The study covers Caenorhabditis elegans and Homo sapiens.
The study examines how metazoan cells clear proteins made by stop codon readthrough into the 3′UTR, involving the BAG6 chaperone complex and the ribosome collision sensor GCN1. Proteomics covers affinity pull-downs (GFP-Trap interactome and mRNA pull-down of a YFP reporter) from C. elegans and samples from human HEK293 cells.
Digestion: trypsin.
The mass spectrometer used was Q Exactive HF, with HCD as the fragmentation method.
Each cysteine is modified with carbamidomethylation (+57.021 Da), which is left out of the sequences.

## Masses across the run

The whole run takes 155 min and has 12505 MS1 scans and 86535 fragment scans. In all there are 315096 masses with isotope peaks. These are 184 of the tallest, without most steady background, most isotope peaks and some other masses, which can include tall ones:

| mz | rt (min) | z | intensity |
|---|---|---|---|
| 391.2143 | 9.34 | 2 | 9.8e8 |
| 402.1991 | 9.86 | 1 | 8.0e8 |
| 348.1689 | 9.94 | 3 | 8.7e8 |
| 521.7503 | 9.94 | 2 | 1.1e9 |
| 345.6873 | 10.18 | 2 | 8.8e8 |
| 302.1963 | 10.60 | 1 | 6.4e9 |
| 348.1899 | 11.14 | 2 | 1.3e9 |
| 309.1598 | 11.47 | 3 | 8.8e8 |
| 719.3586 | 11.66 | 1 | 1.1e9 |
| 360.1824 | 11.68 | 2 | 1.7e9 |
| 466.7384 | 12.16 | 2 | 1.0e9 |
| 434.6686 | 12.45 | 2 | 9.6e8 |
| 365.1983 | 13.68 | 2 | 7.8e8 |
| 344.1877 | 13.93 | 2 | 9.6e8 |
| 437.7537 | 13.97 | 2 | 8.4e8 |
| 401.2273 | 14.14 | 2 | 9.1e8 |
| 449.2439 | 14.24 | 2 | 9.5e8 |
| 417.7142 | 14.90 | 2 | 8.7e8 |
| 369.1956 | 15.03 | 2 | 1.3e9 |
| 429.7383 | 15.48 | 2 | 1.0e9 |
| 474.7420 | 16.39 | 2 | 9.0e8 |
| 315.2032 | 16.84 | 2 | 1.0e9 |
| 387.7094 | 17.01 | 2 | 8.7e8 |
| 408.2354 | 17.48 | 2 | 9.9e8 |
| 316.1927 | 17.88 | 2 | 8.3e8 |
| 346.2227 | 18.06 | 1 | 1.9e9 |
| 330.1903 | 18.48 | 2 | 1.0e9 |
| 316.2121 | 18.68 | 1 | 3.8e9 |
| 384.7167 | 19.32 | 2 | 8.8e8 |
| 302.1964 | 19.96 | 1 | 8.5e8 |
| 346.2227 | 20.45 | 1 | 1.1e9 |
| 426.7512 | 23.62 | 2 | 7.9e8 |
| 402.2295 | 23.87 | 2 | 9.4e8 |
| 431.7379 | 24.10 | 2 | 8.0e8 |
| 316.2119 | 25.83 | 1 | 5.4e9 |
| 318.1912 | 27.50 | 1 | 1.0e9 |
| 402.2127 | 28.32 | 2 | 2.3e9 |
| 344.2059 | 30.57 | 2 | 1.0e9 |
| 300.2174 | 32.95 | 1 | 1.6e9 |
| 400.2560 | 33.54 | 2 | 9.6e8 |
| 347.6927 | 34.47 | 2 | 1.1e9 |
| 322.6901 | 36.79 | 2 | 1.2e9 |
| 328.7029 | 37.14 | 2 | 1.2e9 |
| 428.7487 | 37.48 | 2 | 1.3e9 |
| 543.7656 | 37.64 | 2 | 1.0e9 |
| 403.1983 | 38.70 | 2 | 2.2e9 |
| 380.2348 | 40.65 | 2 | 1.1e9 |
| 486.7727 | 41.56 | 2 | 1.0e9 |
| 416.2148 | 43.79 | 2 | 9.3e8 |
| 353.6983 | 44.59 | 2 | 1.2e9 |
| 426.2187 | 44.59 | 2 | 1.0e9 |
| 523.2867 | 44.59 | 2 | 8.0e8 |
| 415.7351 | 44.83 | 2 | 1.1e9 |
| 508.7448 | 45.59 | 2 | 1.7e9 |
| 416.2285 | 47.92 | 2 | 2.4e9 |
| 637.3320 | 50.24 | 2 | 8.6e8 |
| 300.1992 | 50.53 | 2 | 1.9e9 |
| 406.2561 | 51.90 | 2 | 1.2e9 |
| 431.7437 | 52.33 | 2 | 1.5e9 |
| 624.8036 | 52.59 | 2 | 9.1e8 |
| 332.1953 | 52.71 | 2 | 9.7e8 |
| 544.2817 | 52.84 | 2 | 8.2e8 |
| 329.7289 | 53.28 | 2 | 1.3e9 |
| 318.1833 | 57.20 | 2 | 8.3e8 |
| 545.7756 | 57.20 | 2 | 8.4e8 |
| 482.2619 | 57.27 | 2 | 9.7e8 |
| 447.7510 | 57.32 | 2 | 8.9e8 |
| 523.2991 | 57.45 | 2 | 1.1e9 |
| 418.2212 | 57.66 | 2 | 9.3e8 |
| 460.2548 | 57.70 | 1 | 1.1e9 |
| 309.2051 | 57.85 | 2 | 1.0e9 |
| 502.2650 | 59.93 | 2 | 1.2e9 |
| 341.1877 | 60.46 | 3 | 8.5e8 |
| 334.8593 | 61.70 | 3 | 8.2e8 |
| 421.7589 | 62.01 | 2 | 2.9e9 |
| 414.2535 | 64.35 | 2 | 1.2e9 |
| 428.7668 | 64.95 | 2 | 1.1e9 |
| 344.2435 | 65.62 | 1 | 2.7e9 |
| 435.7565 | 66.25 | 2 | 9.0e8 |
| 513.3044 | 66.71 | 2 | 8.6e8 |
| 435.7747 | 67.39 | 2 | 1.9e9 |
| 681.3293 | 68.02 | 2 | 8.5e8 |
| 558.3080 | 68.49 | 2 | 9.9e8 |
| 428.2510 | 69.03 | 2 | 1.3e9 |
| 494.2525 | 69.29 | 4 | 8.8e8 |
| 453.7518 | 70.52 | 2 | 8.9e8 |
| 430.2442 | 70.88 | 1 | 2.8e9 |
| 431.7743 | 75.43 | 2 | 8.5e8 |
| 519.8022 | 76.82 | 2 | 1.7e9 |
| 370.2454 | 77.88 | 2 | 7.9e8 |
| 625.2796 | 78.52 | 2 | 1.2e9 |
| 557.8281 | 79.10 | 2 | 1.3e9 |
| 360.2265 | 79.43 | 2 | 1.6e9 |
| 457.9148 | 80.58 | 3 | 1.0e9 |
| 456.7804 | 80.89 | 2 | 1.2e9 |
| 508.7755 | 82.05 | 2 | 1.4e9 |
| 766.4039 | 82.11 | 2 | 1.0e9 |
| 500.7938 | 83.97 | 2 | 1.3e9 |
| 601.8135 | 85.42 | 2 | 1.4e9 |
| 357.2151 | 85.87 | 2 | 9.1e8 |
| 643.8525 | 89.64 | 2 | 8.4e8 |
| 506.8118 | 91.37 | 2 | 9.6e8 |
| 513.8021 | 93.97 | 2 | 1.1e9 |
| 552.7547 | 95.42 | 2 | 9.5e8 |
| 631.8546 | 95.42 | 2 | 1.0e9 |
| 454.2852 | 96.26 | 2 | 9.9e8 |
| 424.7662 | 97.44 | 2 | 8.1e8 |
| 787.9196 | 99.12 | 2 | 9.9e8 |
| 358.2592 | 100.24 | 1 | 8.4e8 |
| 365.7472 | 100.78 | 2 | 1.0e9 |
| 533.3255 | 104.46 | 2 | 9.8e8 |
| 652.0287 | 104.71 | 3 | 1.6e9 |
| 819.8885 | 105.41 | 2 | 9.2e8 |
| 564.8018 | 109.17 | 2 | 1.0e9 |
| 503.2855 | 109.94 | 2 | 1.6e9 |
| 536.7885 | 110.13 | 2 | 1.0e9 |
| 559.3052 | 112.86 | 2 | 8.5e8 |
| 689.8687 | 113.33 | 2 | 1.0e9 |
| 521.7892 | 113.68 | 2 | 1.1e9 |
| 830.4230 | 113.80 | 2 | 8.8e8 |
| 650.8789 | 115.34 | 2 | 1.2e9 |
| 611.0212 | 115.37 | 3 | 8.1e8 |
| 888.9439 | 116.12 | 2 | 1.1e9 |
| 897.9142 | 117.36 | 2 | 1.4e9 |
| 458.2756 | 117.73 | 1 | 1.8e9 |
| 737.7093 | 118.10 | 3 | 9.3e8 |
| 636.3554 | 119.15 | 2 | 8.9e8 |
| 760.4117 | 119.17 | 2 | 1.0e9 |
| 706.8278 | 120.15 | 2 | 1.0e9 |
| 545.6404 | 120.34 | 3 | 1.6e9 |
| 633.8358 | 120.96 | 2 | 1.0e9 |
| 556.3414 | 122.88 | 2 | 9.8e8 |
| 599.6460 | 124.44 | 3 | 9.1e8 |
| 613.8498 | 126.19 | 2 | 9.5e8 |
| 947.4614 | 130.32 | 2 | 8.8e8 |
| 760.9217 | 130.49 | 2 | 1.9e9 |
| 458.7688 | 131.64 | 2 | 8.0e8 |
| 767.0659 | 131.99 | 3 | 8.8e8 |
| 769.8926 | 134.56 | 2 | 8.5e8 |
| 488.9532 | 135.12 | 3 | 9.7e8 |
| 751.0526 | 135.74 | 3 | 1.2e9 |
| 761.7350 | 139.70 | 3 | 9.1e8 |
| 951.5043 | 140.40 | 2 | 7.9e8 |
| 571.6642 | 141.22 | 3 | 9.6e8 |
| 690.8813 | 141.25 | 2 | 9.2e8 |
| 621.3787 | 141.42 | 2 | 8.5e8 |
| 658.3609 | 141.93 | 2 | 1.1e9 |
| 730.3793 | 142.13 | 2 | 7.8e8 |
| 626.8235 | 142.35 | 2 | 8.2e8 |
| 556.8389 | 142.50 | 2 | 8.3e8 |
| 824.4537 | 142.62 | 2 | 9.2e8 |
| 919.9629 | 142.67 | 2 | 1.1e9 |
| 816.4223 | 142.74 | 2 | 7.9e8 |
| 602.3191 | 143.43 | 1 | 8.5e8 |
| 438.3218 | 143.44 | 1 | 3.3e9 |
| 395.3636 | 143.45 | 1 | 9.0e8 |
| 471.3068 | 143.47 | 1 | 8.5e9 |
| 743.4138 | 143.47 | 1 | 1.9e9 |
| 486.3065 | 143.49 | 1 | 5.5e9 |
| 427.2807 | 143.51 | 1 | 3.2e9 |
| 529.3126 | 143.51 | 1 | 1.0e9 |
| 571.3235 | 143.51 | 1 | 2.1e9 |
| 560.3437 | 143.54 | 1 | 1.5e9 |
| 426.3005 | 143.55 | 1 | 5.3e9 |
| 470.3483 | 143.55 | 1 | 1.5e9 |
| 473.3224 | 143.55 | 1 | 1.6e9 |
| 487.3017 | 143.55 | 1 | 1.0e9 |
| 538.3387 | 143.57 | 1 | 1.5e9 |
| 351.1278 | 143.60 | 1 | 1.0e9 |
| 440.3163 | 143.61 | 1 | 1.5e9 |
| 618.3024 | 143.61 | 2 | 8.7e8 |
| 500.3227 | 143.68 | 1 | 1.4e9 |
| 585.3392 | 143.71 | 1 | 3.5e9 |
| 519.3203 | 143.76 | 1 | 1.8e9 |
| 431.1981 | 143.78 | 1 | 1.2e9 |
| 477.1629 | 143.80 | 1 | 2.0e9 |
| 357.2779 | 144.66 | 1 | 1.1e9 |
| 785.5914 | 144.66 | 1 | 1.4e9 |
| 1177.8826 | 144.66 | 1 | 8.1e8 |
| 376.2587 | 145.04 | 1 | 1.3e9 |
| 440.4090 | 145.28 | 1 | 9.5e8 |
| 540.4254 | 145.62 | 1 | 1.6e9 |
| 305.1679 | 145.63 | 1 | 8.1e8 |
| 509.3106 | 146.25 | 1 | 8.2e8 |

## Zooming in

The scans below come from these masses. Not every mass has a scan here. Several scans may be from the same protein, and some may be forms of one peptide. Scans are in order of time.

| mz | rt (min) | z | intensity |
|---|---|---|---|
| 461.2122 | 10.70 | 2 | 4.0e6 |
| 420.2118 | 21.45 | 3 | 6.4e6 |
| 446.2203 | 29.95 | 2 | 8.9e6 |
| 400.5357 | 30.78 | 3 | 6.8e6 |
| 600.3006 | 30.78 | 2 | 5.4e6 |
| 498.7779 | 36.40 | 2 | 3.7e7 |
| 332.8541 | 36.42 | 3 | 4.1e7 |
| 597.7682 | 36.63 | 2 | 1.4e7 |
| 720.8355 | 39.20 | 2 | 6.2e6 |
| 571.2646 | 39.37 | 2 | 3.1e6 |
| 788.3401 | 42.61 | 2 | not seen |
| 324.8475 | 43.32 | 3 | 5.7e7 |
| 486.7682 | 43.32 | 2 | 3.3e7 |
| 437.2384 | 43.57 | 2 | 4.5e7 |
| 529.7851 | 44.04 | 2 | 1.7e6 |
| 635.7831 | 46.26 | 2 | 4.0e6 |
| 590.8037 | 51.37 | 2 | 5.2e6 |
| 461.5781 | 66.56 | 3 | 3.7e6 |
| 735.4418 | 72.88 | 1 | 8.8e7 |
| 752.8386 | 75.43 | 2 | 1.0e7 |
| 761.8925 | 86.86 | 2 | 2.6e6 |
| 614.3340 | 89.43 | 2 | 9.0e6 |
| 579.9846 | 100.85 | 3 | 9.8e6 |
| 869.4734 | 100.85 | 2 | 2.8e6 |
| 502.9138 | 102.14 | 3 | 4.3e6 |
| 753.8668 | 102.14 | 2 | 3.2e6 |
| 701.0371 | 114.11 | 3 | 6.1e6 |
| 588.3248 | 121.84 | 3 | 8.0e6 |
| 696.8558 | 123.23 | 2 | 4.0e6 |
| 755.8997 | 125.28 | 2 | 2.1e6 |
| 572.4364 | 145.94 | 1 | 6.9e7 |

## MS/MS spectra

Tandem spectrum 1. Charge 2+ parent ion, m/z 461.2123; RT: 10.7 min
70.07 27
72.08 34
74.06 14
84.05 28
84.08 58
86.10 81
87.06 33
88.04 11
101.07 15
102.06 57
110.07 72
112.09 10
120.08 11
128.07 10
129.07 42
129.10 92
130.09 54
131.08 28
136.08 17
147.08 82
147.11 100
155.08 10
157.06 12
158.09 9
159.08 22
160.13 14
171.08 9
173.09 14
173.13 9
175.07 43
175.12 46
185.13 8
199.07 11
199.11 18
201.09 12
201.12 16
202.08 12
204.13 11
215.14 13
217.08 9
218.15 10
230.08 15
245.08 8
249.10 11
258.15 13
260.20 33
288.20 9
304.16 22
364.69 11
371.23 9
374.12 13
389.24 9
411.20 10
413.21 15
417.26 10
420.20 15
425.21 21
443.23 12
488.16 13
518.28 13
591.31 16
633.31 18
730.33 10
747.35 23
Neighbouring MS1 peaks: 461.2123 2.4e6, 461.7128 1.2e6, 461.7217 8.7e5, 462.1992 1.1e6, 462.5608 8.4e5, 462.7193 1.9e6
Peptide: SSNDEELK
Assignment confidence: 0.99
Also possible: none found
Fragment matches: y(1) 147.11, y(2) 260.20, y(3) 389.24, y(4) 518.28, y(5) 633.31, y(6) 747.35, b(2) 175.07, y(1)-H2O 129.10, y(1)-NH3 130.09, y(3)-H2O 371.23, b(2)-H2O 157.06, a(2) 147.08, int. DEE 374.12, imm. E-H2O 84.05, imm. K-NH3 84.08, imm. L/I 86.10, imm. N 87.06, imm. D 88.04, imm. E 102.06

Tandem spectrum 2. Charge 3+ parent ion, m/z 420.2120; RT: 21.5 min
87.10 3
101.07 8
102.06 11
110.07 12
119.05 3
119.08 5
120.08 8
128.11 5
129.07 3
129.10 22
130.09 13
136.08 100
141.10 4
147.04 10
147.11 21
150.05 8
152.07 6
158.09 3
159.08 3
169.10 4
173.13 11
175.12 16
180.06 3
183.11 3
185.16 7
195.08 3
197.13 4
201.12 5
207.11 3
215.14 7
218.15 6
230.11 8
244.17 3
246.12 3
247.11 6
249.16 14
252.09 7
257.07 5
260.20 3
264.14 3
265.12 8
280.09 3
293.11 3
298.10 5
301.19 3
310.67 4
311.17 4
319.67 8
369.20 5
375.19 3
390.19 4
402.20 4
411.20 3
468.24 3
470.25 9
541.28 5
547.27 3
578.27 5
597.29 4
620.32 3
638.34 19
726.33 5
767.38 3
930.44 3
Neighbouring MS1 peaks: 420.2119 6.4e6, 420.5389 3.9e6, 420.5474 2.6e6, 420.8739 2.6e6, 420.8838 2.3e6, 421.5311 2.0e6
Peptide: VTQYEPATGHR
Assignment confidence: 0.99
Also possible: none found
Fragment matches: y(1) 175.12, y(3) 369.20, y(4) 470.25, y(5) 541.28, y(6) 638.34, y(6) 2+ 319.67, y(7) 767.38, y(8) 930.44, b(2) 201.12, y(1)-NH3 158.09, y(6)-H2O 620.32, y(6)-H2O 2+ 310.67, y(7)-H2O 2+ 375.19, b(2)-H2O 183.11, b(3)-H2O 311.17, a(2) 173.13, a(3) 301.19, int. PA-CO 141.10, int. TG 159.08, int. PA 169.10, int. TQ 230.11, int. YE-CO 265.12, int. YE 293.11, imm. Q 101.07, imm. E 102.06, imm. H 110.07, imm. Y 136.08

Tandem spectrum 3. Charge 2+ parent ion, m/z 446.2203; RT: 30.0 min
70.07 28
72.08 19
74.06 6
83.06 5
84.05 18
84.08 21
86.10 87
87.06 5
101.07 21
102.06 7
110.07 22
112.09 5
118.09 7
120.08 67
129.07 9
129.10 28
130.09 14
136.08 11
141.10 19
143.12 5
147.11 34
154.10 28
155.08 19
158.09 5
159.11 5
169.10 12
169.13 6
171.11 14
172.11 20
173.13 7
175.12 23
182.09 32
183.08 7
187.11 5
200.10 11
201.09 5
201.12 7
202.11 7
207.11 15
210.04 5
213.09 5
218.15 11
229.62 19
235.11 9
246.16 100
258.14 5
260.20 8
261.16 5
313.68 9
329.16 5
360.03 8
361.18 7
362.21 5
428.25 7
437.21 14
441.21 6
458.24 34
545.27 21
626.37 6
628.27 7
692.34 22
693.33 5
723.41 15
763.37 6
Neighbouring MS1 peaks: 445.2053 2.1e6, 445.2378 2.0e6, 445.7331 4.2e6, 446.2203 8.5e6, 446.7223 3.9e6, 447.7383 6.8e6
Peptide: QAFSPDAR
Assignment confidence: 0.99
Also possible: none found
Fragment matches: y(1) 175.12, y(2) 246.16, y(3) 361.18, y(4) 458.24, y(4) 2+ 229.62, y(5) 545.27, y(6) 692.34, y(7) 763.37, b(2) 200.10, y(1)-NH3 158.09, y(4)-NH3 441.21, b(2)-H2O 182.09, b(2)-NH3 183.08, b(3)-H2O 329.16, b(6)-H2O 628.27, a(1) 101.07, a(2) 172.11, precursor-H2O 2+ 437.21, int. FS-CO 207.11, int. PD 213.09, int. FS 235.11, imm. P 70.07, imm. Q-NH3 84.05, imm. R-NH3 112.09, imm. F 120.08

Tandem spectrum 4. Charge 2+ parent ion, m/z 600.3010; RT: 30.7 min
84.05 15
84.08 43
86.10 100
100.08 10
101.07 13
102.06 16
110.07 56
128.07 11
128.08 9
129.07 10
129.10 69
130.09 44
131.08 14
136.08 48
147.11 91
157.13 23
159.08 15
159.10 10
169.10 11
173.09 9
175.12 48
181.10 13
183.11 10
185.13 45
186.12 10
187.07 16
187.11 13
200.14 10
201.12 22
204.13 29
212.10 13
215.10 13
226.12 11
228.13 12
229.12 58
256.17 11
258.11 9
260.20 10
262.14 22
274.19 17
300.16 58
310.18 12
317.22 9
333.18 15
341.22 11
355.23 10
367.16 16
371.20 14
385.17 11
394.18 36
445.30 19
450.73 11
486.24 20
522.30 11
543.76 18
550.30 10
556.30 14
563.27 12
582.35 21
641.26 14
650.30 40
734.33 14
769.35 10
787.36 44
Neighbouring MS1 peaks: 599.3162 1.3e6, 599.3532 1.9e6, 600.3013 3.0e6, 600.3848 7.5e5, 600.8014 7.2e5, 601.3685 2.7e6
Peptide: LDALHSTEADK
Assignment confidence: 0.99
Also possible: none found
Fragment matches: y(1) 147.11, y(2) 262.14, y(3) 333.18, y(5) 563.27, y(6) 650.30, y(7) 787.36, y(7) 2+ 394.18, y(8) 2+ 450.73, y(9) 2+ 486.24, y(10) 2+ 543.76, b(2) 229.12, b(3) 300.16, b(5) 550.30, y(1)-H2O 129.10, y(1)-NH3 130.09, y(7)-H2O 769.35, y(7)-H2O 2+ 385.17, a(2) 201.12, a(5) 522.30, int. AL-CO 157.13, int. DA-CO 159.08, int. AL 185.13, int. DA 187.07, imm. E-H2O 84.05, imm. K-NH3 84.08, imm. L/I 86.10, imm. E 102.06, imm. H 110.07

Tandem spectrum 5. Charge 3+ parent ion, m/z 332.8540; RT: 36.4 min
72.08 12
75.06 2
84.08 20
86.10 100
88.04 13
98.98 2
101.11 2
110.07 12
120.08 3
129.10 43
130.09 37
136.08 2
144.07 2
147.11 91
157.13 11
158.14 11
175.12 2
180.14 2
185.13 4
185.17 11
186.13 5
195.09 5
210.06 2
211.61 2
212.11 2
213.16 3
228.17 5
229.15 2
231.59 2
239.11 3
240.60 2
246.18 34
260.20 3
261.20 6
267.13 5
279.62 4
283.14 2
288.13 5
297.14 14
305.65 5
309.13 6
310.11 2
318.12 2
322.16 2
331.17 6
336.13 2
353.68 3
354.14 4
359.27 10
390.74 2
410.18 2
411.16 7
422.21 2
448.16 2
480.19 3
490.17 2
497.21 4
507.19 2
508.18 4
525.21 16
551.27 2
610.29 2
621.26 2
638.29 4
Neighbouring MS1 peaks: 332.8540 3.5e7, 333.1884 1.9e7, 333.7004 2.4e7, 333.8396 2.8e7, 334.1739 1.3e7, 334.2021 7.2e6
Peptide: DTHGNLLVK
Assignment confidence: 0.99
Also possible: none found
Fragment matches: y(1) 147.11, y(2) 246.18, y(3) 359.27, y(3) 2+ 180.14, y(7) 2+ 390.74, b(3) 354.14, b(4) 411.16, b(5) 525.21, b(6) 638.29, y(1)-H2O 129.10, y(1)-NH3 130.09, y(2)-H2O 228.17, y(2)-NH3 229.15, b(3)-H2O 336.13, b(5)-H2O 507.19, b(5)-NH3 508.18, b(6)-NH3 621.26, a(1) 88.04, a(5) 497.21, a(6) 610.29, int. LV-CO 185.17, int. HG 195.09, int. LV 213.16, int. TH 239.11, int. HGN 309.13, int. THGN 410.18, int. HGNL 422.21, imm. V 72.08, imm. K-NH3 84.08, imm. L/I 86.10, imm. K 101.11, imm. H 110.07

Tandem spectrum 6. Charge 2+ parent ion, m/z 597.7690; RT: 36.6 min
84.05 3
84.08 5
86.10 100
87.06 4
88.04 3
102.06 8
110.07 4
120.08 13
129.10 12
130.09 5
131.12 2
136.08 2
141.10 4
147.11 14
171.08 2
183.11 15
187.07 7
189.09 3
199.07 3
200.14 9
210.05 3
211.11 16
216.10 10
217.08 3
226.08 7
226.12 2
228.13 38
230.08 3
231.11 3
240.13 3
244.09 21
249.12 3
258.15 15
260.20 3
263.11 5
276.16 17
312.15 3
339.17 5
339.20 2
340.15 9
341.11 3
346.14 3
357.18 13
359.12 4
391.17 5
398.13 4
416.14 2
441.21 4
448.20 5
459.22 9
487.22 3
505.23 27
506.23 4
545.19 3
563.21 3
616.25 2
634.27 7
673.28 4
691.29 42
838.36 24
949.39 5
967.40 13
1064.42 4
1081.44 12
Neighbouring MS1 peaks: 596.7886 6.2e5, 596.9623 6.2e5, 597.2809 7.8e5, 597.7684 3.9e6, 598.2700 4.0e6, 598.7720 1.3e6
Peptide: INEFGEGGDEK
Assignment confidence: 0.99
Also possible: none found
Fragment matches: y(1) 147.11, y(2) 276.16, y(4) 448.20, y(5) 505.23, y(6) 634.27, y(7) 691.29, y(8) 838.36, y(9) 967.40, y(10) 1081.44, b(2) 228.13, b(3) 357.18, y(1)-H2O 129.10, y(1)-NH3 130.09, y(2)-H2O 258.15, y(6)-H2O 616.25, y(9)-H2O 949.39, y(10)-NH3 1064.42, b(2)-NH3 211.11, b(3)-H2O 339.17, b(3)-NH3 340.15, b(4)-NH3 487.22, b(6)-NH3 673.28, a(2) 200.14, int. GE 187.07, int. NE-CO 216.10, int. NE-H2O 226.08, int. GGD 230.08, int. NE 244.09, int. EGGD 359.12, imm. E-H2O 84.05, imm. K-NH3 84.08, imm. L/I 86.10, imm. N 87.06, imm. D 88.04, imm. E 102.06, imm. F 120.08

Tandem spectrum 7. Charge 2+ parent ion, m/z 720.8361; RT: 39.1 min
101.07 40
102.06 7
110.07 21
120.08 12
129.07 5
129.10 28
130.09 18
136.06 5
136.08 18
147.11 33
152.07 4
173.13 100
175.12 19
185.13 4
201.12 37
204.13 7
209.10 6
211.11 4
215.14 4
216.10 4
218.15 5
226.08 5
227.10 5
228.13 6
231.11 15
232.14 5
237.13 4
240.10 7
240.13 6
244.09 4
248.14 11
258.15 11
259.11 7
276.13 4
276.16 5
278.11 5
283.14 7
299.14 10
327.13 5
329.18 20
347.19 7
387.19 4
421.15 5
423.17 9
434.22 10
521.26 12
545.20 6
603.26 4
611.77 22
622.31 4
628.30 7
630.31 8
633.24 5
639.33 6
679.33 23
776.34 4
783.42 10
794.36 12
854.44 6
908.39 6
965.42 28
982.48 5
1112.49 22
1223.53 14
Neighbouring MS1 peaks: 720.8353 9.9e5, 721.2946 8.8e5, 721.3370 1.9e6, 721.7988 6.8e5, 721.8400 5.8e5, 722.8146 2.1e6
Peptide: TVQFGNDGTSSAEK
Assignment confidence: 0.99
Also possible: none found
Fragment matches: y(1) 147.11, y(2) 276.16, y(3) 347.19, y(4) 434.22, y(5) 521.26, y(6) 622.31, y(7) 679.33, y(8) 794.36, y(9) 908.39, y(10) 965.42, y(11) 1112.49, b(2) 201.12, b(3) 329.18, y(1)-H2O 129.10, y(1)-NH3 130.09, y(2)-H2O 258.15, y(8)-H2O 776.34, y(12)-NH3 1223.53, y(12)-H2O 2+ 611.77, a(2) 173.13, int. VQ 228.13, imm. Q 101.07, imm. E 102.06, imm. F 120.08

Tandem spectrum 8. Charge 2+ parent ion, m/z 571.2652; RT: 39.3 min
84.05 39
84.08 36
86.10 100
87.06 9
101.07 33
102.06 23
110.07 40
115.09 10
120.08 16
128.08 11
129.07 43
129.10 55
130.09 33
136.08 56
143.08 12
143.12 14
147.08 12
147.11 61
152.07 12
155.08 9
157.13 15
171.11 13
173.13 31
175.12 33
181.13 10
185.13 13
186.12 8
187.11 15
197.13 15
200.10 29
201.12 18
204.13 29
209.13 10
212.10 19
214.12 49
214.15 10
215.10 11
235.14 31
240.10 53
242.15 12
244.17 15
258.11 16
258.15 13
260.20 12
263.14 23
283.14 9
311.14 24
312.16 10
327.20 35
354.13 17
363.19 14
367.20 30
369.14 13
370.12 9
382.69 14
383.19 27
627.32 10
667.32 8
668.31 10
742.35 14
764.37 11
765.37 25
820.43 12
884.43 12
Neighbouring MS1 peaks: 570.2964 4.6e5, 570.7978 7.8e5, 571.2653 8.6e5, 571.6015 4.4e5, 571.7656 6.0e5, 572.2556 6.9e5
Peptide: EQAADLM(+15.99)YGK
Assignment confidence: 0.99
Also possible: none found
Fragment matches: y(1) 147.11, y(2) 204.13, y(3) 367.20, y(5) 627.32, y(6) 742.35, y(8) 884.43, b(2) 258.11, y(1)-H2O 129.10, y(1)-NH3 130.09, y(2)-H2O 186.12, y(2)-NH3 187.11, y(8)-CH4SO 820.43, b(2)-H2O 240.10, b(3)-H2O 311.14, a(1) 102.06, imm. E-H2O 84.05, imm. K-NH3 84.08, imm. L/I 86.10, imm. Q 101.07, imm. Y 136.08

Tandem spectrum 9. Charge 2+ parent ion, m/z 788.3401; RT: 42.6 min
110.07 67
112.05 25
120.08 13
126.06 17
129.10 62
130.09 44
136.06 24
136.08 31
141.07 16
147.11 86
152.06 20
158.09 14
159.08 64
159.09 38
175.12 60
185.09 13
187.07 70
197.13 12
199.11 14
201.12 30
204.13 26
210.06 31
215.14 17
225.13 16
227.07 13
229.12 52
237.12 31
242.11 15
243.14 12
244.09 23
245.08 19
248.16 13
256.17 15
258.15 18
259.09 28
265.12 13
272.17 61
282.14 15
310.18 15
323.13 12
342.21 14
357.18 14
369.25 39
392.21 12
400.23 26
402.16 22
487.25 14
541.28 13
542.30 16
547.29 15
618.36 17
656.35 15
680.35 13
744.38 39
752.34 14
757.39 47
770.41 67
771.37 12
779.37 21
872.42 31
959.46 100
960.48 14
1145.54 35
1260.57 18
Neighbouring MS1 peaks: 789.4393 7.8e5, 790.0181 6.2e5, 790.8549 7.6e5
Peptide: GEEDWSDTQQQPR
Assignment confidence: 0.99
Also possible: none found
Fragment matches: y(1) 175.12, y(2) 272.17, y(3) 400.23, y(5) 656.35, y(6) 757.39, y(7) 872.42, y(8) 959.46, y(9) 1145.54, y(10) 1260.57, b(2) 187.07, y(1)-NH3 158.09, a(2) 159.08, imm. W 159.09

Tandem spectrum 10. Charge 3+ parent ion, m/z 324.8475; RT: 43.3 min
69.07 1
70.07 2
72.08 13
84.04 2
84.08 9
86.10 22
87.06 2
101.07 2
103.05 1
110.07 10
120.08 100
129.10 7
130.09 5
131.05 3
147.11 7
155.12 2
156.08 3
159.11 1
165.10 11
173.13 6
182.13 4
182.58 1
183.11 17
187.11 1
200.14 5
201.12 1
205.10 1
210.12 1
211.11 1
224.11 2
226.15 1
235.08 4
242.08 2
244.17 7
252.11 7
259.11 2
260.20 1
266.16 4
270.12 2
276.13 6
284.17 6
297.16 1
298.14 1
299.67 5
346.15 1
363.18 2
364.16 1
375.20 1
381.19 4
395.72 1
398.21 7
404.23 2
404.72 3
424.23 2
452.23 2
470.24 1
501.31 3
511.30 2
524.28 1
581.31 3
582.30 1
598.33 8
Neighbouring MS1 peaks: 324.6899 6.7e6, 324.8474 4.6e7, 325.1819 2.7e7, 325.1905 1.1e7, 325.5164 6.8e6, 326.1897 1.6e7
Peptide: FQVSINHK
Assignment confidence: 0.99
Also possible: none found
Fragment matches: y(1) 147.11, y(2) 284.17, y(3) 398.21, y(4) 511.30, y(5) 598.33, y(5) 2+ 299.67, b(2) 276.13, b(3) 375.20, y(1)-H2O 129.10, y(1)-NH3 130.09, y(2)-H2O 266.16, y(3)-NH3 381.19, y(5)-NH3 581.31, y(7)-H2O 2+ 404.23, y(7)-NH3 2+ 404.72, b(2)-NH3 259.11, int. VS-CO 159.11, int. SI-CO 173.13, int. SI-H2O 183.11, int. VS 187.11, int. SI 201.12, int. NH-CO 224.11, int. NH 252.11, int. SINH 452.23, imm. V 72.08, imm. Q-NH3 84.04, imm. K-NH3 84.08, imm. L/I 86.10, imm. N 87.06, imm. Q 101.07, imm. H 110.07, imm. F 120.08

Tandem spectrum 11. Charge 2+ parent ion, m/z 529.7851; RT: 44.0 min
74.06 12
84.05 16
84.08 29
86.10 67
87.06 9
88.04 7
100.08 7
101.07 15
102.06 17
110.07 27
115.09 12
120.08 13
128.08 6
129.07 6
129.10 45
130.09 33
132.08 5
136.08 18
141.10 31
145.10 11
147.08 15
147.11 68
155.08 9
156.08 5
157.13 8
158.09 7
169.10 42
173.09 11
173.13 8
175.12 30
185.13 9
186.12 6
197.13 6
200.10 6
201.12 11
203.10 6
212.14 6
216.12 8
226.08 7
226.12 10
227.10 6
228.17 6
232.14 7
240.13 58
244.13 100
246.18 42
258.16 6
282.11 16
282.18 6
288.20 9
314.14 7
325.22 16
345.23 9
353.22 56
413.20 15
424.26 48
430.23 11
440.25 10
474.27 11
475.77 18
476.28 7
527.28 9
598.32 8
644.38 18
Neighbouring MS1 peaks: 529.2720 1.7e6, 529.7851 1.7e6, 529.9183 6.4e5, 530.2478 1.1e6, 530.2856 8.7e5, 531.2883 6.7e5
Peptide: ATNQGLEIGR
Assignment confidence: 0.99
Also possible: none found
Fragment matches: y(1) 175.12, y(2) 232.14, y(3) 345.23, y(4) 474.27, y(6) 644.38, b(2) 173.09, y(1)-NH3 158.09, b(2)-H2O 155.08, a(2) 145.10, imm. T 74.06, imm. E-H2O 84.05, imm. L/I 86.10, imm. N 87.06, imm. Q 101.07, imm. E 102.06

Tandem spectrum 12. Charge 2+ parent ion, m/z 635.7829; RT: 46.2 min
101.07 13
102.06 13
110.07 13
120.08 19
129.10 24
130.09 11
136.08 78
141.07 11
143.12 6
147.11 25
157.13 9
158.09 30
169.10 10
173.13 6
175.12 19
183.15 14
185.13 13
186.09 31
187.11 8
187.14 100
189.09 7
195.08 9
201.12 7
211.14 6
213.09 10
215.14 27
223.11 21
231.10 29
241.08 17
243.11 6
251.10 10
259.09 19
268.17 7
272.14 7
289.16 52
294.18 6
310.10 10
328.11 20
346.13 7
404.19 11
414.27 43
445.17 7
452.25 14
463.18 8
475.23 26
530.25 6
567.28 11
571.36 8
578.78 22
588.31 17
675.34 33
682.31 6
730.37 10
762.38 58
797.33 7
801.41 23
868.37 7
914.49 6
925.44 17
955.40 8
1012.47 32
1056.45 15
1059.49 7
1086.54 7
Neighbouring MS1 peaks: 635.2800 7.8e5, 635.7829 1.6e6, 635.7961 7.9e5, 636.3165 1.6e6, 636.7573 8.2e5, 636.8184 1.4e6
Peptide: EESYSSLADNR
Assignment confidence: 0.99
Also possible: none found
Fragment matches: y(1) 175.12, y(2) 289.16, y(3) 404.19, y(4) 475.23, y(5) 588.31, y(6) 675.34, y(7) 762.38, y(8) 925.44, y(9) 1012.47, b(2) 259.09, b(3) 346.13, y(1)-NH3 158.09, y(2)-NH3 272.14, b(2)-H2O 241.08, b(3)-H2O 328.11, a(1) 102.06, a(2) 231.10, int. LA-CO 157.13, int. SL-CO 173.13, int. LA 185.13, int. SL 201.12, int. SY-CO 223.11, int. SY 251.10, imm. Y 136.08

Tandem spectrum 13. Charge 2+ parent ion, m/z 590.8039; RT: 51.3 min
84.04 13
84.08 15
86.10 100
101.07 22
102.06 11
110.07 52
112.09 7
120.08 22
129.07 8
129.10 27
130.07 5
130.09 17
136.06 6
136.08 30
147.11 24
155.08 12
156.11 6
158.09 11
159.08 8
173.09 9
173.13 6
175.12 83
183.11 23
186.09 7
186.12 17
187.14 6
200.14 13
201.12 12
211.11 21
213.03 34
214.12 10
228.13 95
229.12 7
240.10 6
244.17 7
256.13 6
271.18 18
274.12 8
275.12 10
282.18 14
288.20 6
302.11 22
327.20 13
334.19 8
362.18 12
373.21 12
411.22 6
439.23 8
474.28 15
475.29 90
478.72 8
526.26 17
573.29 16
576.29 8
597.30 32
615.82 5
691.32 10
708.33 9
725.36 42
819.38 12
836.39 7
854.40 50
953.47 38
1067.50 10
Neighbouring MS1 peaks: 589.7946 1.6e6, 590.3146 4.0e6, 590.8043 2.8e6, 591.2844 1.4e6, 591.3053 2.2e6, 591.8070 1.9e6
Peptide: LNVEQASYTR
Assignment confidence: 0.99
Also possible: none found
Fragment matches: y(1) 175.12, y(3) 439.23, y(4) 526.26, y(5) 597.30, y(6) 725.36, y(7) 854.40, y(8) 953.47, b(2) 228.13, b(3) 327.20, y(1)-NH3 158.09, y(6)-NH3 708.33, y(7)-H2O 836.39, b(2)-NH3 211.11, a(2) 200.14, int. AS 159.08, int. NV-CO 186.12, int. VE-CO 201.12, int. NV 214.12, int. VE 229.12, imm. E-H2O 84.04, imm. L/I 86.10, imm. Q 101.07, imm. E 102.06, imm. R-NH3 112.09, imm. Y 136.08

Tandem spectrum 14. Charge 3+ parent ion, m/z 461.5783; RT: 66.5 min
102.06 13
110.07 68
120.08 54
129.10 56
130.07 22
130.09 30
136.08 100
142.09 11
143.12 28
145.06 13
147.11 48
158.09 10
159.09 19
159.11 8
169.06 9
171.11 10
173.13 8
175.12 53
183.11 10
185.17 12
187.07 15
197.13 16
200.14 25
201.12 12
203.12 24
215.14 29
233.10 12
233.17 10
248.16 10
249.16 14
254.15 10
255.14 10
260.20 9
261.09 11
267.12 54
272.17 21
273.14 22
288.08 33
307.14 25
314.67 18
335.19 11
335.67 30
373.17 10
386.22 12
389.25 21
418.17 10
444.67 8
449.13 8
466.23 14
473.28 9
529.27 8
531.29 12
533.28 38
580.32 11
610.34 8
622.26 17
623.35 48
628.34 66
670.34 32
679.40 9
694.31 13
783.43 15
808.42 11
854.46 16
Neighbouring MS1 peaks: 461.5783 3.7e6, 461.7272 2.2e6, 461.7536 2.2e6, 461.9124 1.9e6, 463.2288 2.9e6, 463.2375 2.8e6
Peptide: KN(+0.98)GDIALHFNPR
Assignment confidence: 0.95
Also possible: none found
Fragment matches: y(1) 175.12, y(2) 272.17, y(3) 386.22, y(4) 533.28, y(5) 670.34, y(5) 2+ 335.67, y(6) 783.43, y(7) 854.46, b(5) 529.27, y(1)-NH3 158.09, y(2)-NH3 255.14, int. N(+0.98)GD 288.08, imm. H 110.07, imm. F 120.08

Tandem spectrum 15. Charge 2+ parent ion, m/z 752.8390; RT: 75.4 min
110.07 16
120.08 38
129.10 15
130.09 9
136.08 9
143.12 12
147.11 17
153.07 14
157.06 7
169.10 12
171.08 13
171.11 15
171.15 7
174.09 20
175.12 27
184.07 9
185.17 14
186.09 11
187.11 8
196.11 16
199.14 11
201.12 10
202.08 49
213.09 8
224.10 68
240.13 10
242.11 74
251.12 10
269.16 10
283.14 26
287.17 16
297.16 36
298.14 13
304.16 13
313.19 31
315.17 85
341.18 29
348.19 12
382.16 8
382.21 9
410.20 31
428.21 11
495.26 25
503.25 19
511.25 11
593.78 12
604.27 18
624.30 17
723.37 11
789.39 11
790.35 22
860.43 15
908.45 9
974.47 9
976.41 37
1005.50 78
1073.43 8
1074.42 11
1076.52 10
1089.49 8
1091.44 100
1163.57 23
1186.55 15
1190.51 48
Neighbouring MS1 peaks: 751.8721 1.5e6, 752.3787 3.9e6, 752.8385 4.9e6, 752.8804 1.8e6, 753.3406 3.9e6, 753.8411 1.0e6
Peptide: NSLVN(+0.98)GEWGNEER
Assignment confidence: 0.99
Also possible: none found
Fragment matches: y(1) 175.12, y(2) 304.16, y(5) 604.27, y(6) 790.35, y(8) 976.41, y(9) 1091.44, y(10) 1190.51, b(2) 202.08, b(3) 315.17, y(9)-H2O 1073.43, y(9)-NH3 1074.42, b(2)-H2O 184.07, b(3)-H2O 297.16, b(3)-NH3 298.14, b(5)-H2O 511.25, a(2) 174.09, a(3) 287.17

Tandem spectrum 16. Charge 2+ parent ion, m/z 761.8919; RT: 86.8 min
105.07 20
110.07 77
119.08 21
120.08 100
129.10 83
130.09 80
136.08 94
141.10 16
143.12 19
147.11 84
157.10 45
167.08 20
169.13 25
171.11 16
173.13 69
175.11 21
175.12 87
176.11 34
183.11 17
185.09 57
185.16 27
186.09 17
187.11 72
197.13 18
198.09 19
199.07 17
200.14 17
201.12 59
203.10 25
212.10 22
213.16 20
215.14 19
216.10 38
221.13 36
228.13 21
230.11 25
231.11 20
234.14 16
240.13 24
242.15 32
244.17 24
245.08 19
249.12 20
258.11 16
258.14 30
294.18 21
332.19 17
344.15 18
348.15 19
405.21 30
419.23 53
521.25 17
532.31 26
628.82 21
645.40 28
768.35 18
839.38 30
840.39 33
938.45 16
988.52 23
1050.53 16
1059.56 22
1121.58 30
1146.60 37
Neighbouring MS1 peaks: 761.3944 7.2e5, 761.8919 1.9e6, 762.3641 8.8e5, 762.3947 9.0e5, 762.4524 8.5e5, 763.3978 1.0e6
Peptide: FTQSADEVLLSGQK
Assignment confidence: 0.99
Also possible: none found
Fragment matches: y(1) 147.11, y(3) 332.19, y(4) 419.23, y(5) 532.31, y(6) 645.40, y(9) 988.52, y(10) 1059.56, y(11) 1146.60, b(2) 249.12, y(1)-H2O 129.10, y(1)-NH3 130.09, y(2)-NH3 258.14, y(12)-H2O 2+ 628.82, b(2)-H2O 231.11, a(2) 221.13, int. DEV 344.15, imm. F 120.08

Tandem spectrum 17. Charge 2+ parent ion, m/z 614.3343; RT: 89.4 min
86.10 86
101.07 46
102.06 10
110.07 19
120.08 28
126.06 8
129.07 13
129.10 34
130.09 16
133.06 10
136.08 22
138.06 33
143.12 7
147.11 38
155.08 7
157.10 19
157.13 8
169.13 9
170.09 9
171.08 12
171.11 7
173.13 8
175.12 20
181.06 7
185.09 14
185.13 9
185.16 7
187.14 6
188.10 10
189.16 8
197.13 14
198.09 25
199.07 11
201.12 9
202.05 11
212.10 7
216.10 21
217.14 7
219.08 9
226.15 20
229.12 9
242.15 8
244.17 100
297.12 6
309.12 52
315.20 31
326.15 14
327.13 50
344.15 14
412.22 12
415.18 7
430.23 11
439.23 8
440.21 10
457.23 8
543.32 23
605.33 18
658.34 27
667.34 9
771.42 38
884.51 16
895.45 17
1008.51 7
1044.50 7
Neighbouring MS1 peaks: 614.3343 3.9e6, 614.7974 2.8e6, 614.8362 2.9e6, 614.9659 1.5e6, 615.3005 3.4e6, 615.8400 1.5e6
Peptide: QSQILDLDAPK
Assignment confidence: 0.99
Also possible: none found
Fragment matches: y(1) 147.11, y(2) 244.17, y(3) 315.20, y(4) 430.23, y(5) 543.32, y(6) 658.34, y(7) 771.42, y(8) 884.51, b(2) 216.10, b(3) 344.15, y(1)-H2O 129.10, y(1)-NH3 130.09, y(2)-H2O 226.15, y(4)-H2O 412.22, b(2)-H2O 198.09, b(2)-NH3 199.07, b(3)-H2O 326.15, b(3)-NH3 327.13, b(4)-H2O 439.23, b(4)-NH3 440.21, b(6)-H2O 667.34, b(8)-H2O 895.45, a(1) 101.07, a(2) 188.10, precursor-H2O 2+ 605.33, int. LD-CO 201.12, int. LD 229.12, int. QI 242.15, int. DLDA 415.18, int. LDLD 457.23, imm. L/I 86.10

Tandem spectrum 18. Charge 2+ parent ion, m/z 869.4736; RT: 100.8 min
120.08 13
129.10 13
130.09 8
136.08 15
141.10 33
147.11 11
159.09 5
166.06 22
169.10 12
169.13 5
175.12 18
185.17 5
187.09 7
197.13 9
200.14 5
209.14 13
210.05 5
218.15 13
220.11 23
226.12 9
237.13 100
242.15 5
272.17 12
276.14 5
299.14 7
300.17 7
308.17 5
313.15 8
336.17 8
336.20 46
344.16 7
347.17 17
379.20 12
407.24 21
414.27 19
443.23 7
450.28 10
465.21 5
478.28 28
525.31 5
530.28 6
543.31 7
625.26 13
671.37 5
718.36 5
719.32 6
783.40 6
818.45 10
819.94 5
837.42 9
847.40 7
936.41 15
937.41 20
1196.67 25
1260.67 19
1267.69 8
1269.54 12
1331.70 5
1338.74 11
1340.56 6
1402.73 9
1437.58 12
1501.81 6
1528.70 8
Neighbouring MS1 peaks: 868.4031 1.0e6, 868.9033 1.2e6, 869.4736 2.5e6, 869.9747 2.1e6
Peptide: VHVAAPM(+15.99)VVFQEPVAK
Assignment confidence: 0.99
Also possible: none found
Fragment matches: y(1) 147.11, y(2) 218.15, y(4) 414.27, y(5) 543.31, y(6) 671.37, y(7) 818.45, y(11) 1260.67, y(12) 1331.70, y(13) 1402.73, y(14) 1501.81, y(15) 2+ 819.94, b(2) 237.13, b(3) 336.20, b(4) 407.24, b(5) 478.28, y(1)-H2O 129.10, y(1)-NH3 130.09, y(2)-H2O 200.14, y(5)-H2O 525.31, y(11)-CH4SO 1196.67, y(13)-CH4SO 1338.74, a(2) 209.14, a(5) 450.28, int. AP-CO 141.10, int. AP 169.10, int. PV-CO 169.13, int. PV 197.13, int. VAA 242.15, int. FQ 276.14, int. HVA 308.17, int. PM(+15.99)V 344.16, int. PM(+15.99)VV 443.23, int. PM(+15.99)VVFQ 718.36, imm. F 120.08

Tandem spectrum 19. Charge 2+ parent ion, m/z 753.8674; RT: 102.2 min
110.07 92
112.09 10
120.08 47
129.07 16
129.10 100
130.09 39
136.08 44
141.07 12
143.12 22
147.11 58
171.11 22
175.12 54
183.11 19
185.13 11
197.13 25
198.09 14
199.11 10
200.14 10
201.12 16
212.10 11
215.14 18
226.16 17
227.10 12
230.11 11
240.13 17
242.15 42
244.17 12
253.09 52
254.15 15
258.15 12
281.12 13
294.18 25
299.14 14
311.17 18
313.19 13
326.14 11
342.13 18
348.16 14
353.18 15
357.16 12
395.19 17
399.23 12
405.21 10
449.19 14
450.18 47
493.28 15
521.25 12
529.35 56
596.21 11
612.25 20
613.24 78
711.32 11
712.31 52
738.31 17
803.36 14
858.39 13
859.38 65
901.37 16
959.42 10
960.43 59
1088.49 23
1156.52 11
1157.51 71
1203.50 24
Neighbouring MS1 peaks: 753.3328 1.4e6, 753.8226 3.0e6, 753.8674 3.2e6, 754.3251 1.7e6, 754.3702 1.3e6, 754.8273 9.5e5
Peptide: HDLEQDYLAQFK
Assignment confidence: 0.99
Also possible: none found
Fragment matches: y(1) 147.11, y(2) 294.18, y(4) 493.28, b(2) 253.09, b(6) 738.31, b(7) 901.37, y(1)-H2O 129.10, y(1)-NH3 130.09, y(3)-NH3 405.21, int. LAQ 313.19, imm. H 110.07, imm. F 120.08, imm. Y 136.08

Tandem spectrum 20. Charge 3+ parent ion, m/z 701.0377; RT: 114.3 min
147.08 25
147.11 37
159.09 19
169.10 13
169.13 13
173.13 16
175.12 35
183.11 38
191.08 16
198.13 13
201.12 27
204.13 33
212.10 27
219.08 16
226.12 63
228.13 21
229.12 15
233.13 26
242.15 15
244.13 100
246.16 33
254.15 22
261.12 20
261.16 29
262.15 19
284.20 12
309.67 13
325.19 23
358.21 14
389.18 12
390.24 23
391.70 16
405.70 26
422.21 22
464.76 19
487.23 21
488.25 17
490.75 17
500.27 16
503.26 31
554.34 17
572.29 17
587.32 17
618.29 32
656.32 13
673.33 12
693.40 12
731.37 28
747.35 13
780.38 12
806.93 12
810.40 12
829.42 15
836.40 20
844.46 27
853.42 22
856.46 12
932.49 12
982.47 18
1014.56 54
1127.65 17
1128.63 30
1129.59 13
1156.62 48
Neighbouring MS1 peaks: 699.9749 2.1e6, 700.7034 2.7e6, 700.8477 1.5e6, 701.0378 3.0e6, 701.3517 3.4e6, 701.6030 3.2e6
Peptide: YPQVYANHLGIIIDNQNK picked at isotope +1
Assignment confidence: 0.99
Also possible: none found
Fragment matches: y(1) 147.11, y(2) 261.16, y(4) 503.26, y(5) 618.29, y(6) 731.37, y(7) 844.46, y(9) 1014.56, y(10) 1127.65, y(14) 2+ 806.93, b(2) 261.12, b(3) 389.18, b(4) 488.25, b(7) 836.40, b(8) 2+ 487.23, b(10) 2+ 572.29, b(15) 2+ 856.46, y(2)-NH3 244.13, a(2) 233.13, int. LGI 284.20, int. PQV 325.19, int. PQVYAN 673.33

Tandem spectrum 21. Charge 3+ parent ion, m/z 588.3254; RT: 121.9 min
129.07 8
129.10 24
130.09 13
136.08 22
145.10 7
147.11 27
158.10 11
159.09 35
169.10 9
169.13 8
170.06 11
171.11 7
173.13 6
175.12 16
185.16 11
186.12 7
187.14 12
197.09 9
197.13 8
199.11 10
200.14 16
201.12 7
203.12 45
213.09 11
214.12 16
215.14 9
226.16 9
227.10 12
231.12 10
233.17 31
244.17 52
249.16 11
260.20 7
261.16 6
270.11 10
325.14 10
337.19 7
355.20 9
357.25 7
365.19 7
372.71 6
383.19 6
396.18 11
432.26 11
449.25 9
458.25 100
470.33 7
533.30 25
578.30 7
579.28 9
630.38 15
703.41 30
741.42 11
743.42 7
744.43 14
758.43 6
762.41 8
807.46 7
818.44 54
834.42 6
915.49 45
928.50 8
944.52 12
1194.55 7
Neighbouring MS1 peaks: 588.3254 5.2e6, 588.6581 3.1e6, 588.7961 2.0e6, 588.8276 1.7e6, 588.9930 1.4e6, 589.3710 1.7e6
Peptide: VNVQHVGVDDMVLLPK
Assignment confidence: 0.90
Also possible: none found
Fragment matches: y(1) 147.11, y(2) 244.17, y(3) 357.25, y(4) 470.33, b(2) 214.12, b(5) 578.30, b(11) 1194.55, y(1)-H2O 129.10, y(1)-NH3 130.09, y(2)-H2O 226.16, b(2)-NH3 197.09, a(2) 186.12

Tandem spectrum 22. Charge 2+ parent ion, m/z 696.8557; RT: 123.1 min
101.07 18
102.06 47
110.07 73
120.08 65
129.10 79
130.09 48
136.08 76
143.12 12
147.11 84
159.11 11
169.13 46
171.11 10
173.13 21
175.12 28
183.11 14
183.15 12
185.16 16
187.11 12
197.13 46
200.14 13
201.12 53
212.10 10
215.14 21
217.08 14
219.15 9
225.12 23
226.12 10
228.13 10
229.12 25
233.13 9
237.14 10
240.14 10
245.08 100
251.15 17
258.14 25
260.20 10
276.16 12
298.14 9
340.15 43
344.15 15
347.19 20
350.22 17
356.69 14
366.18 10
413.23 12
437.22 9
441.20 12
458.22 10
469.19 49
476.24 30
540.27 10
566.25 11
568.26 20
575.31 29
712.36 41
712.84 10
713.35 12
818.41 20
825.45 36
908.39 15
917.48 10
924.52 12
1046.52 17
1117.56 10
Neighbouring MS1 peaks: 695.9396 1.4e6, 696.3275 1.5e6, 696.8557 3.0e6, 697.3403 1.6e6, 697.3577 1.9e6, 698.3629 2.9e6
Peptide: (-17.03)-QLDEVLHVEAEK
Assignment confidence: 0.99
Also possible: none found
Fragment matches: y(1) 147.11, y(2) 276.16, y(3) 347.19, y(4) 476.24, y(5) 575.31, y(6) 712.36, y(6) 2+ 356.69, y(7) 825.45, y(7) 2+ 413.23, y(8) 924.52, b(2) 225.12, b(3) 340.15, b(4) 469.19, b(5) 568.26, b(7) 818.41, b(8) 917.48, b(9) 1046.52, b(10) 1117.56, y(1)-H2O 129.10, y(1)-NH3 130.09, y(2)-H2O 258.14, y(4)-H2O 458.22, a(2) 197.13, a(4) 441.20, a(5) 540.27, int. LD-CO 201.12, int. DE-CO 217.08, int. LD 229.12, int. HV 237.14, int. DE 245.08, int. LH 251.15, int. DEV 344.15, int. VLH 350.22, int. HVE 366.18, int. HVEA 437.22, imm. Q 101.07, imm. E 102.06, imm. H 110.07

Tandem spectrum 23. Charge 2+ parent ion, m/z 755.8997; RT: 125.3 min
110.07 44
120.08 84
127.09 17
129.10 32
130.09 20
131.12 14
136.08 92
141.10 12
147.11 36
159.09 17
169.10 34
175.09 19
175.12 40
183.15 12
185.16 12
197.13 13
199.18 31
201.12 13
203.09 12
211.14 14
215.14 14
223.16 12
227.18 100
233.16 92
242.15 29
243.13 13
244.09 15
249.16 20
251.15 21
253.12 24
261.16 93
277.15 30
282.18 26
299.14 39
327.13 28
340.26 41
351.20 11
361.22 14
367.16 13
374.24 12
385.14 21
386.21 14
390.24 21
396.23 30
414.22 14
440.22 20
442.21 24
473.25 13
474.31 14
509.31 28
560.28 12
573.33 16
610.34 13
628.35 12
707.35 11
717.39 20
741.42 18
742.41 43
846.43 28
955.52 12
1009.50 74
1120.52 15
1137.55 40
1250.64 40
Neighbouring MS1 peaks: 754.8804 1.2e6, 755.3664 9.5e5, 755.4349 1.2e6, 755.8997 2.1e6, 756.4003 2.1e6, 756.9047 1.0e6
Peptide: IFLQYENELSVR
Assignment confidence: 0.99
Also possible: none found
Fragment matches: y(1) 175.12, y(3) 361.22, y(4) 474.31, y(6) 717.39, y(7) 846.43, y(8) 1009.50, y(9) 1137.55, y(10) 1250.64, b(2) 261.16, b(3) 374.24, y(9)-NH3 1120.52, y(9)-H2O 2+ 560.28, a(2) 233.16, imm. F 120.08, imm. Y 136.08

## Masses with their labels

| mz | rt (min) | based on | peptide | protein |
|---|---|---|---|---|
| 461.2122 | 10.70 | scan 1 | SSNDEELK | snx-6 |
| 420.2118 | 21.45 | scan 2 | VTQYEPATGHR | Restriction endonuclease (Q20990) |
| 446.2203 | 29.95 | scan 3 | QAFSPDAR | rom-5 |
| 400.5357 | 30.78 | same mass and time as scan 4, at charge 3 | LDALHSTEADK | cls-2 |
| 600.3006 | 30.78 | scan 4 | LDALHSTEADK | cls-2 |
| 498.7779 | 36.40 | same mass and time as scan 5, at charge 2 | DTHGNLLVK | C02B10.3 |
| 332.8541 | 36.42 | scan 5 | DTHGNLLVK | C02B10.3 |
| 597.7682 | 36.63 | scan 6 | INEFGEGGDEK | Lipid scramblase CLPTM1L (Q95QB1) |
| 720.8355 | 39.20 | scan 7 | TVQFGNDGTSSAEK | hum-1 |
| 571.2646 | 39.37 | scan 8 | EQAADLM(+15.99)YGK | hum-1 |
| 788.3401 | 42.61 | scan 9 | GEEDWSDTQQQPR | clik-2 |
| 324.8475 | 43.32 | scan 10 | FQVSINHK | lec-3 |
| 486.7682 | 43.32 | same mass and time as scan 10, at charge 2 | FQVSINHK | lec-3 |
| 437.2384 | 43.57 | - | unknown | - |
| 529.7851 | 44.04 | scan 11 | ATNQGLEIGR | Restriction endonuclease (Q20990) |
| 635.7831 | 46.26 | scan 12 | EESYSSLADNR | snx-6 |
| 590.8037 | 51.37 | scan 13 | LNVEQASYTR | hum-1 |
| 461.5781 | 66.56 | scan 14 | KN(+0.98)GDIALHFNPR | lec-3 |
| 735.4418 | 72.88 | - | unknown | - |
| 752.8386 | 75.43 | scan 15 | NSLVN(+0.98)GEWGNEER | lec-3 |
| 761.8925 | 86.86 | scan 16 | FTQSADEVLLSGQK | snx-6 |
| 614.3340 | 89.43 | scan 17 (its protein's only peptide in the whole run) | QSQILDLDAPK | sft-1 (rests on one peptide) |
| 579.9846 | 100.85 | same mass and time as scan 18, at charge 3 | VHVAAPM(+15.99)VVFQEPVAK | Lipid scramblase CLPTM1L (Q95QB1) |
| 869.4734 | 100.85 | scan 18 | VHVAAPM(+15.99)VVFQEPVAK | Lipid scramblase CLPTM1L (Q95QB1) |
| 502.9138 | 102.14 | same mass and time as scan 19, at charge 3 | HDLEQDYLAQFK | snx-6 |
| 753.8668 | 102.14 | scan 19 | HDLEQDYLAQFK | snx-6 |
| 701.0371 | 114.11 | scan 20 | YPQVYANHLGIIIDNQNK picked at isotope +1 | Restriction endonuclease (Q20990) |
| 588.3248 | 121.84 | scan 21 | VNVQHVGVDDMVLLPK | hum-1 |
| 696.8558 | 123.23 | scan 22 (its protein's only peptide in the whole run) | (-17.03)-QLDEVLHVEAEK | str-176 (rests on one peptide) |
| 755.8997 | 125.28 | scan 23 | IFLQYENELSVR | snx-6 |
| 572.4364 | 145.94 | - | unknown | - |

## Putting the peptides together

- Scans 1, 12, 16, 19 and 23: 5 peptides of PX domain-containing protein (snx-6, D9PTP5). These scans cover residues 77-87, 198-209, 236-247, 262-275 and 356-363 of its 478 residues.
- Scans 2, 11 and 20: 3 peptides of Restriction endonuclease (CELE_F58F9.3, Q20990). These scans cover residues 111-120, 264-274 and 276-293 of its 322 residues.
- Scans 6 and 18: 2 peptides of Lipid scramblase CLPTM1L (CELE_T13H5.8, Q95QB1). These scans cover residues 128-143 and 521-531 of its 566 residues.
- Scans 7, 8, 13 and 21: 4 peptides of Unconventional myosin-Ie (hum-1, Q19901). These scans cover residues 9-24, 338-347, 718-727 and 894-907 of its 1100 residues.
- Scans 10, 14 and 15: 3 peptides of 32 kDa beta-galactoside-binding lectin lec-3 (lec-3, Q09581). These scans cover residues 104-111, 185-196 and 217-229 of its 297 residues.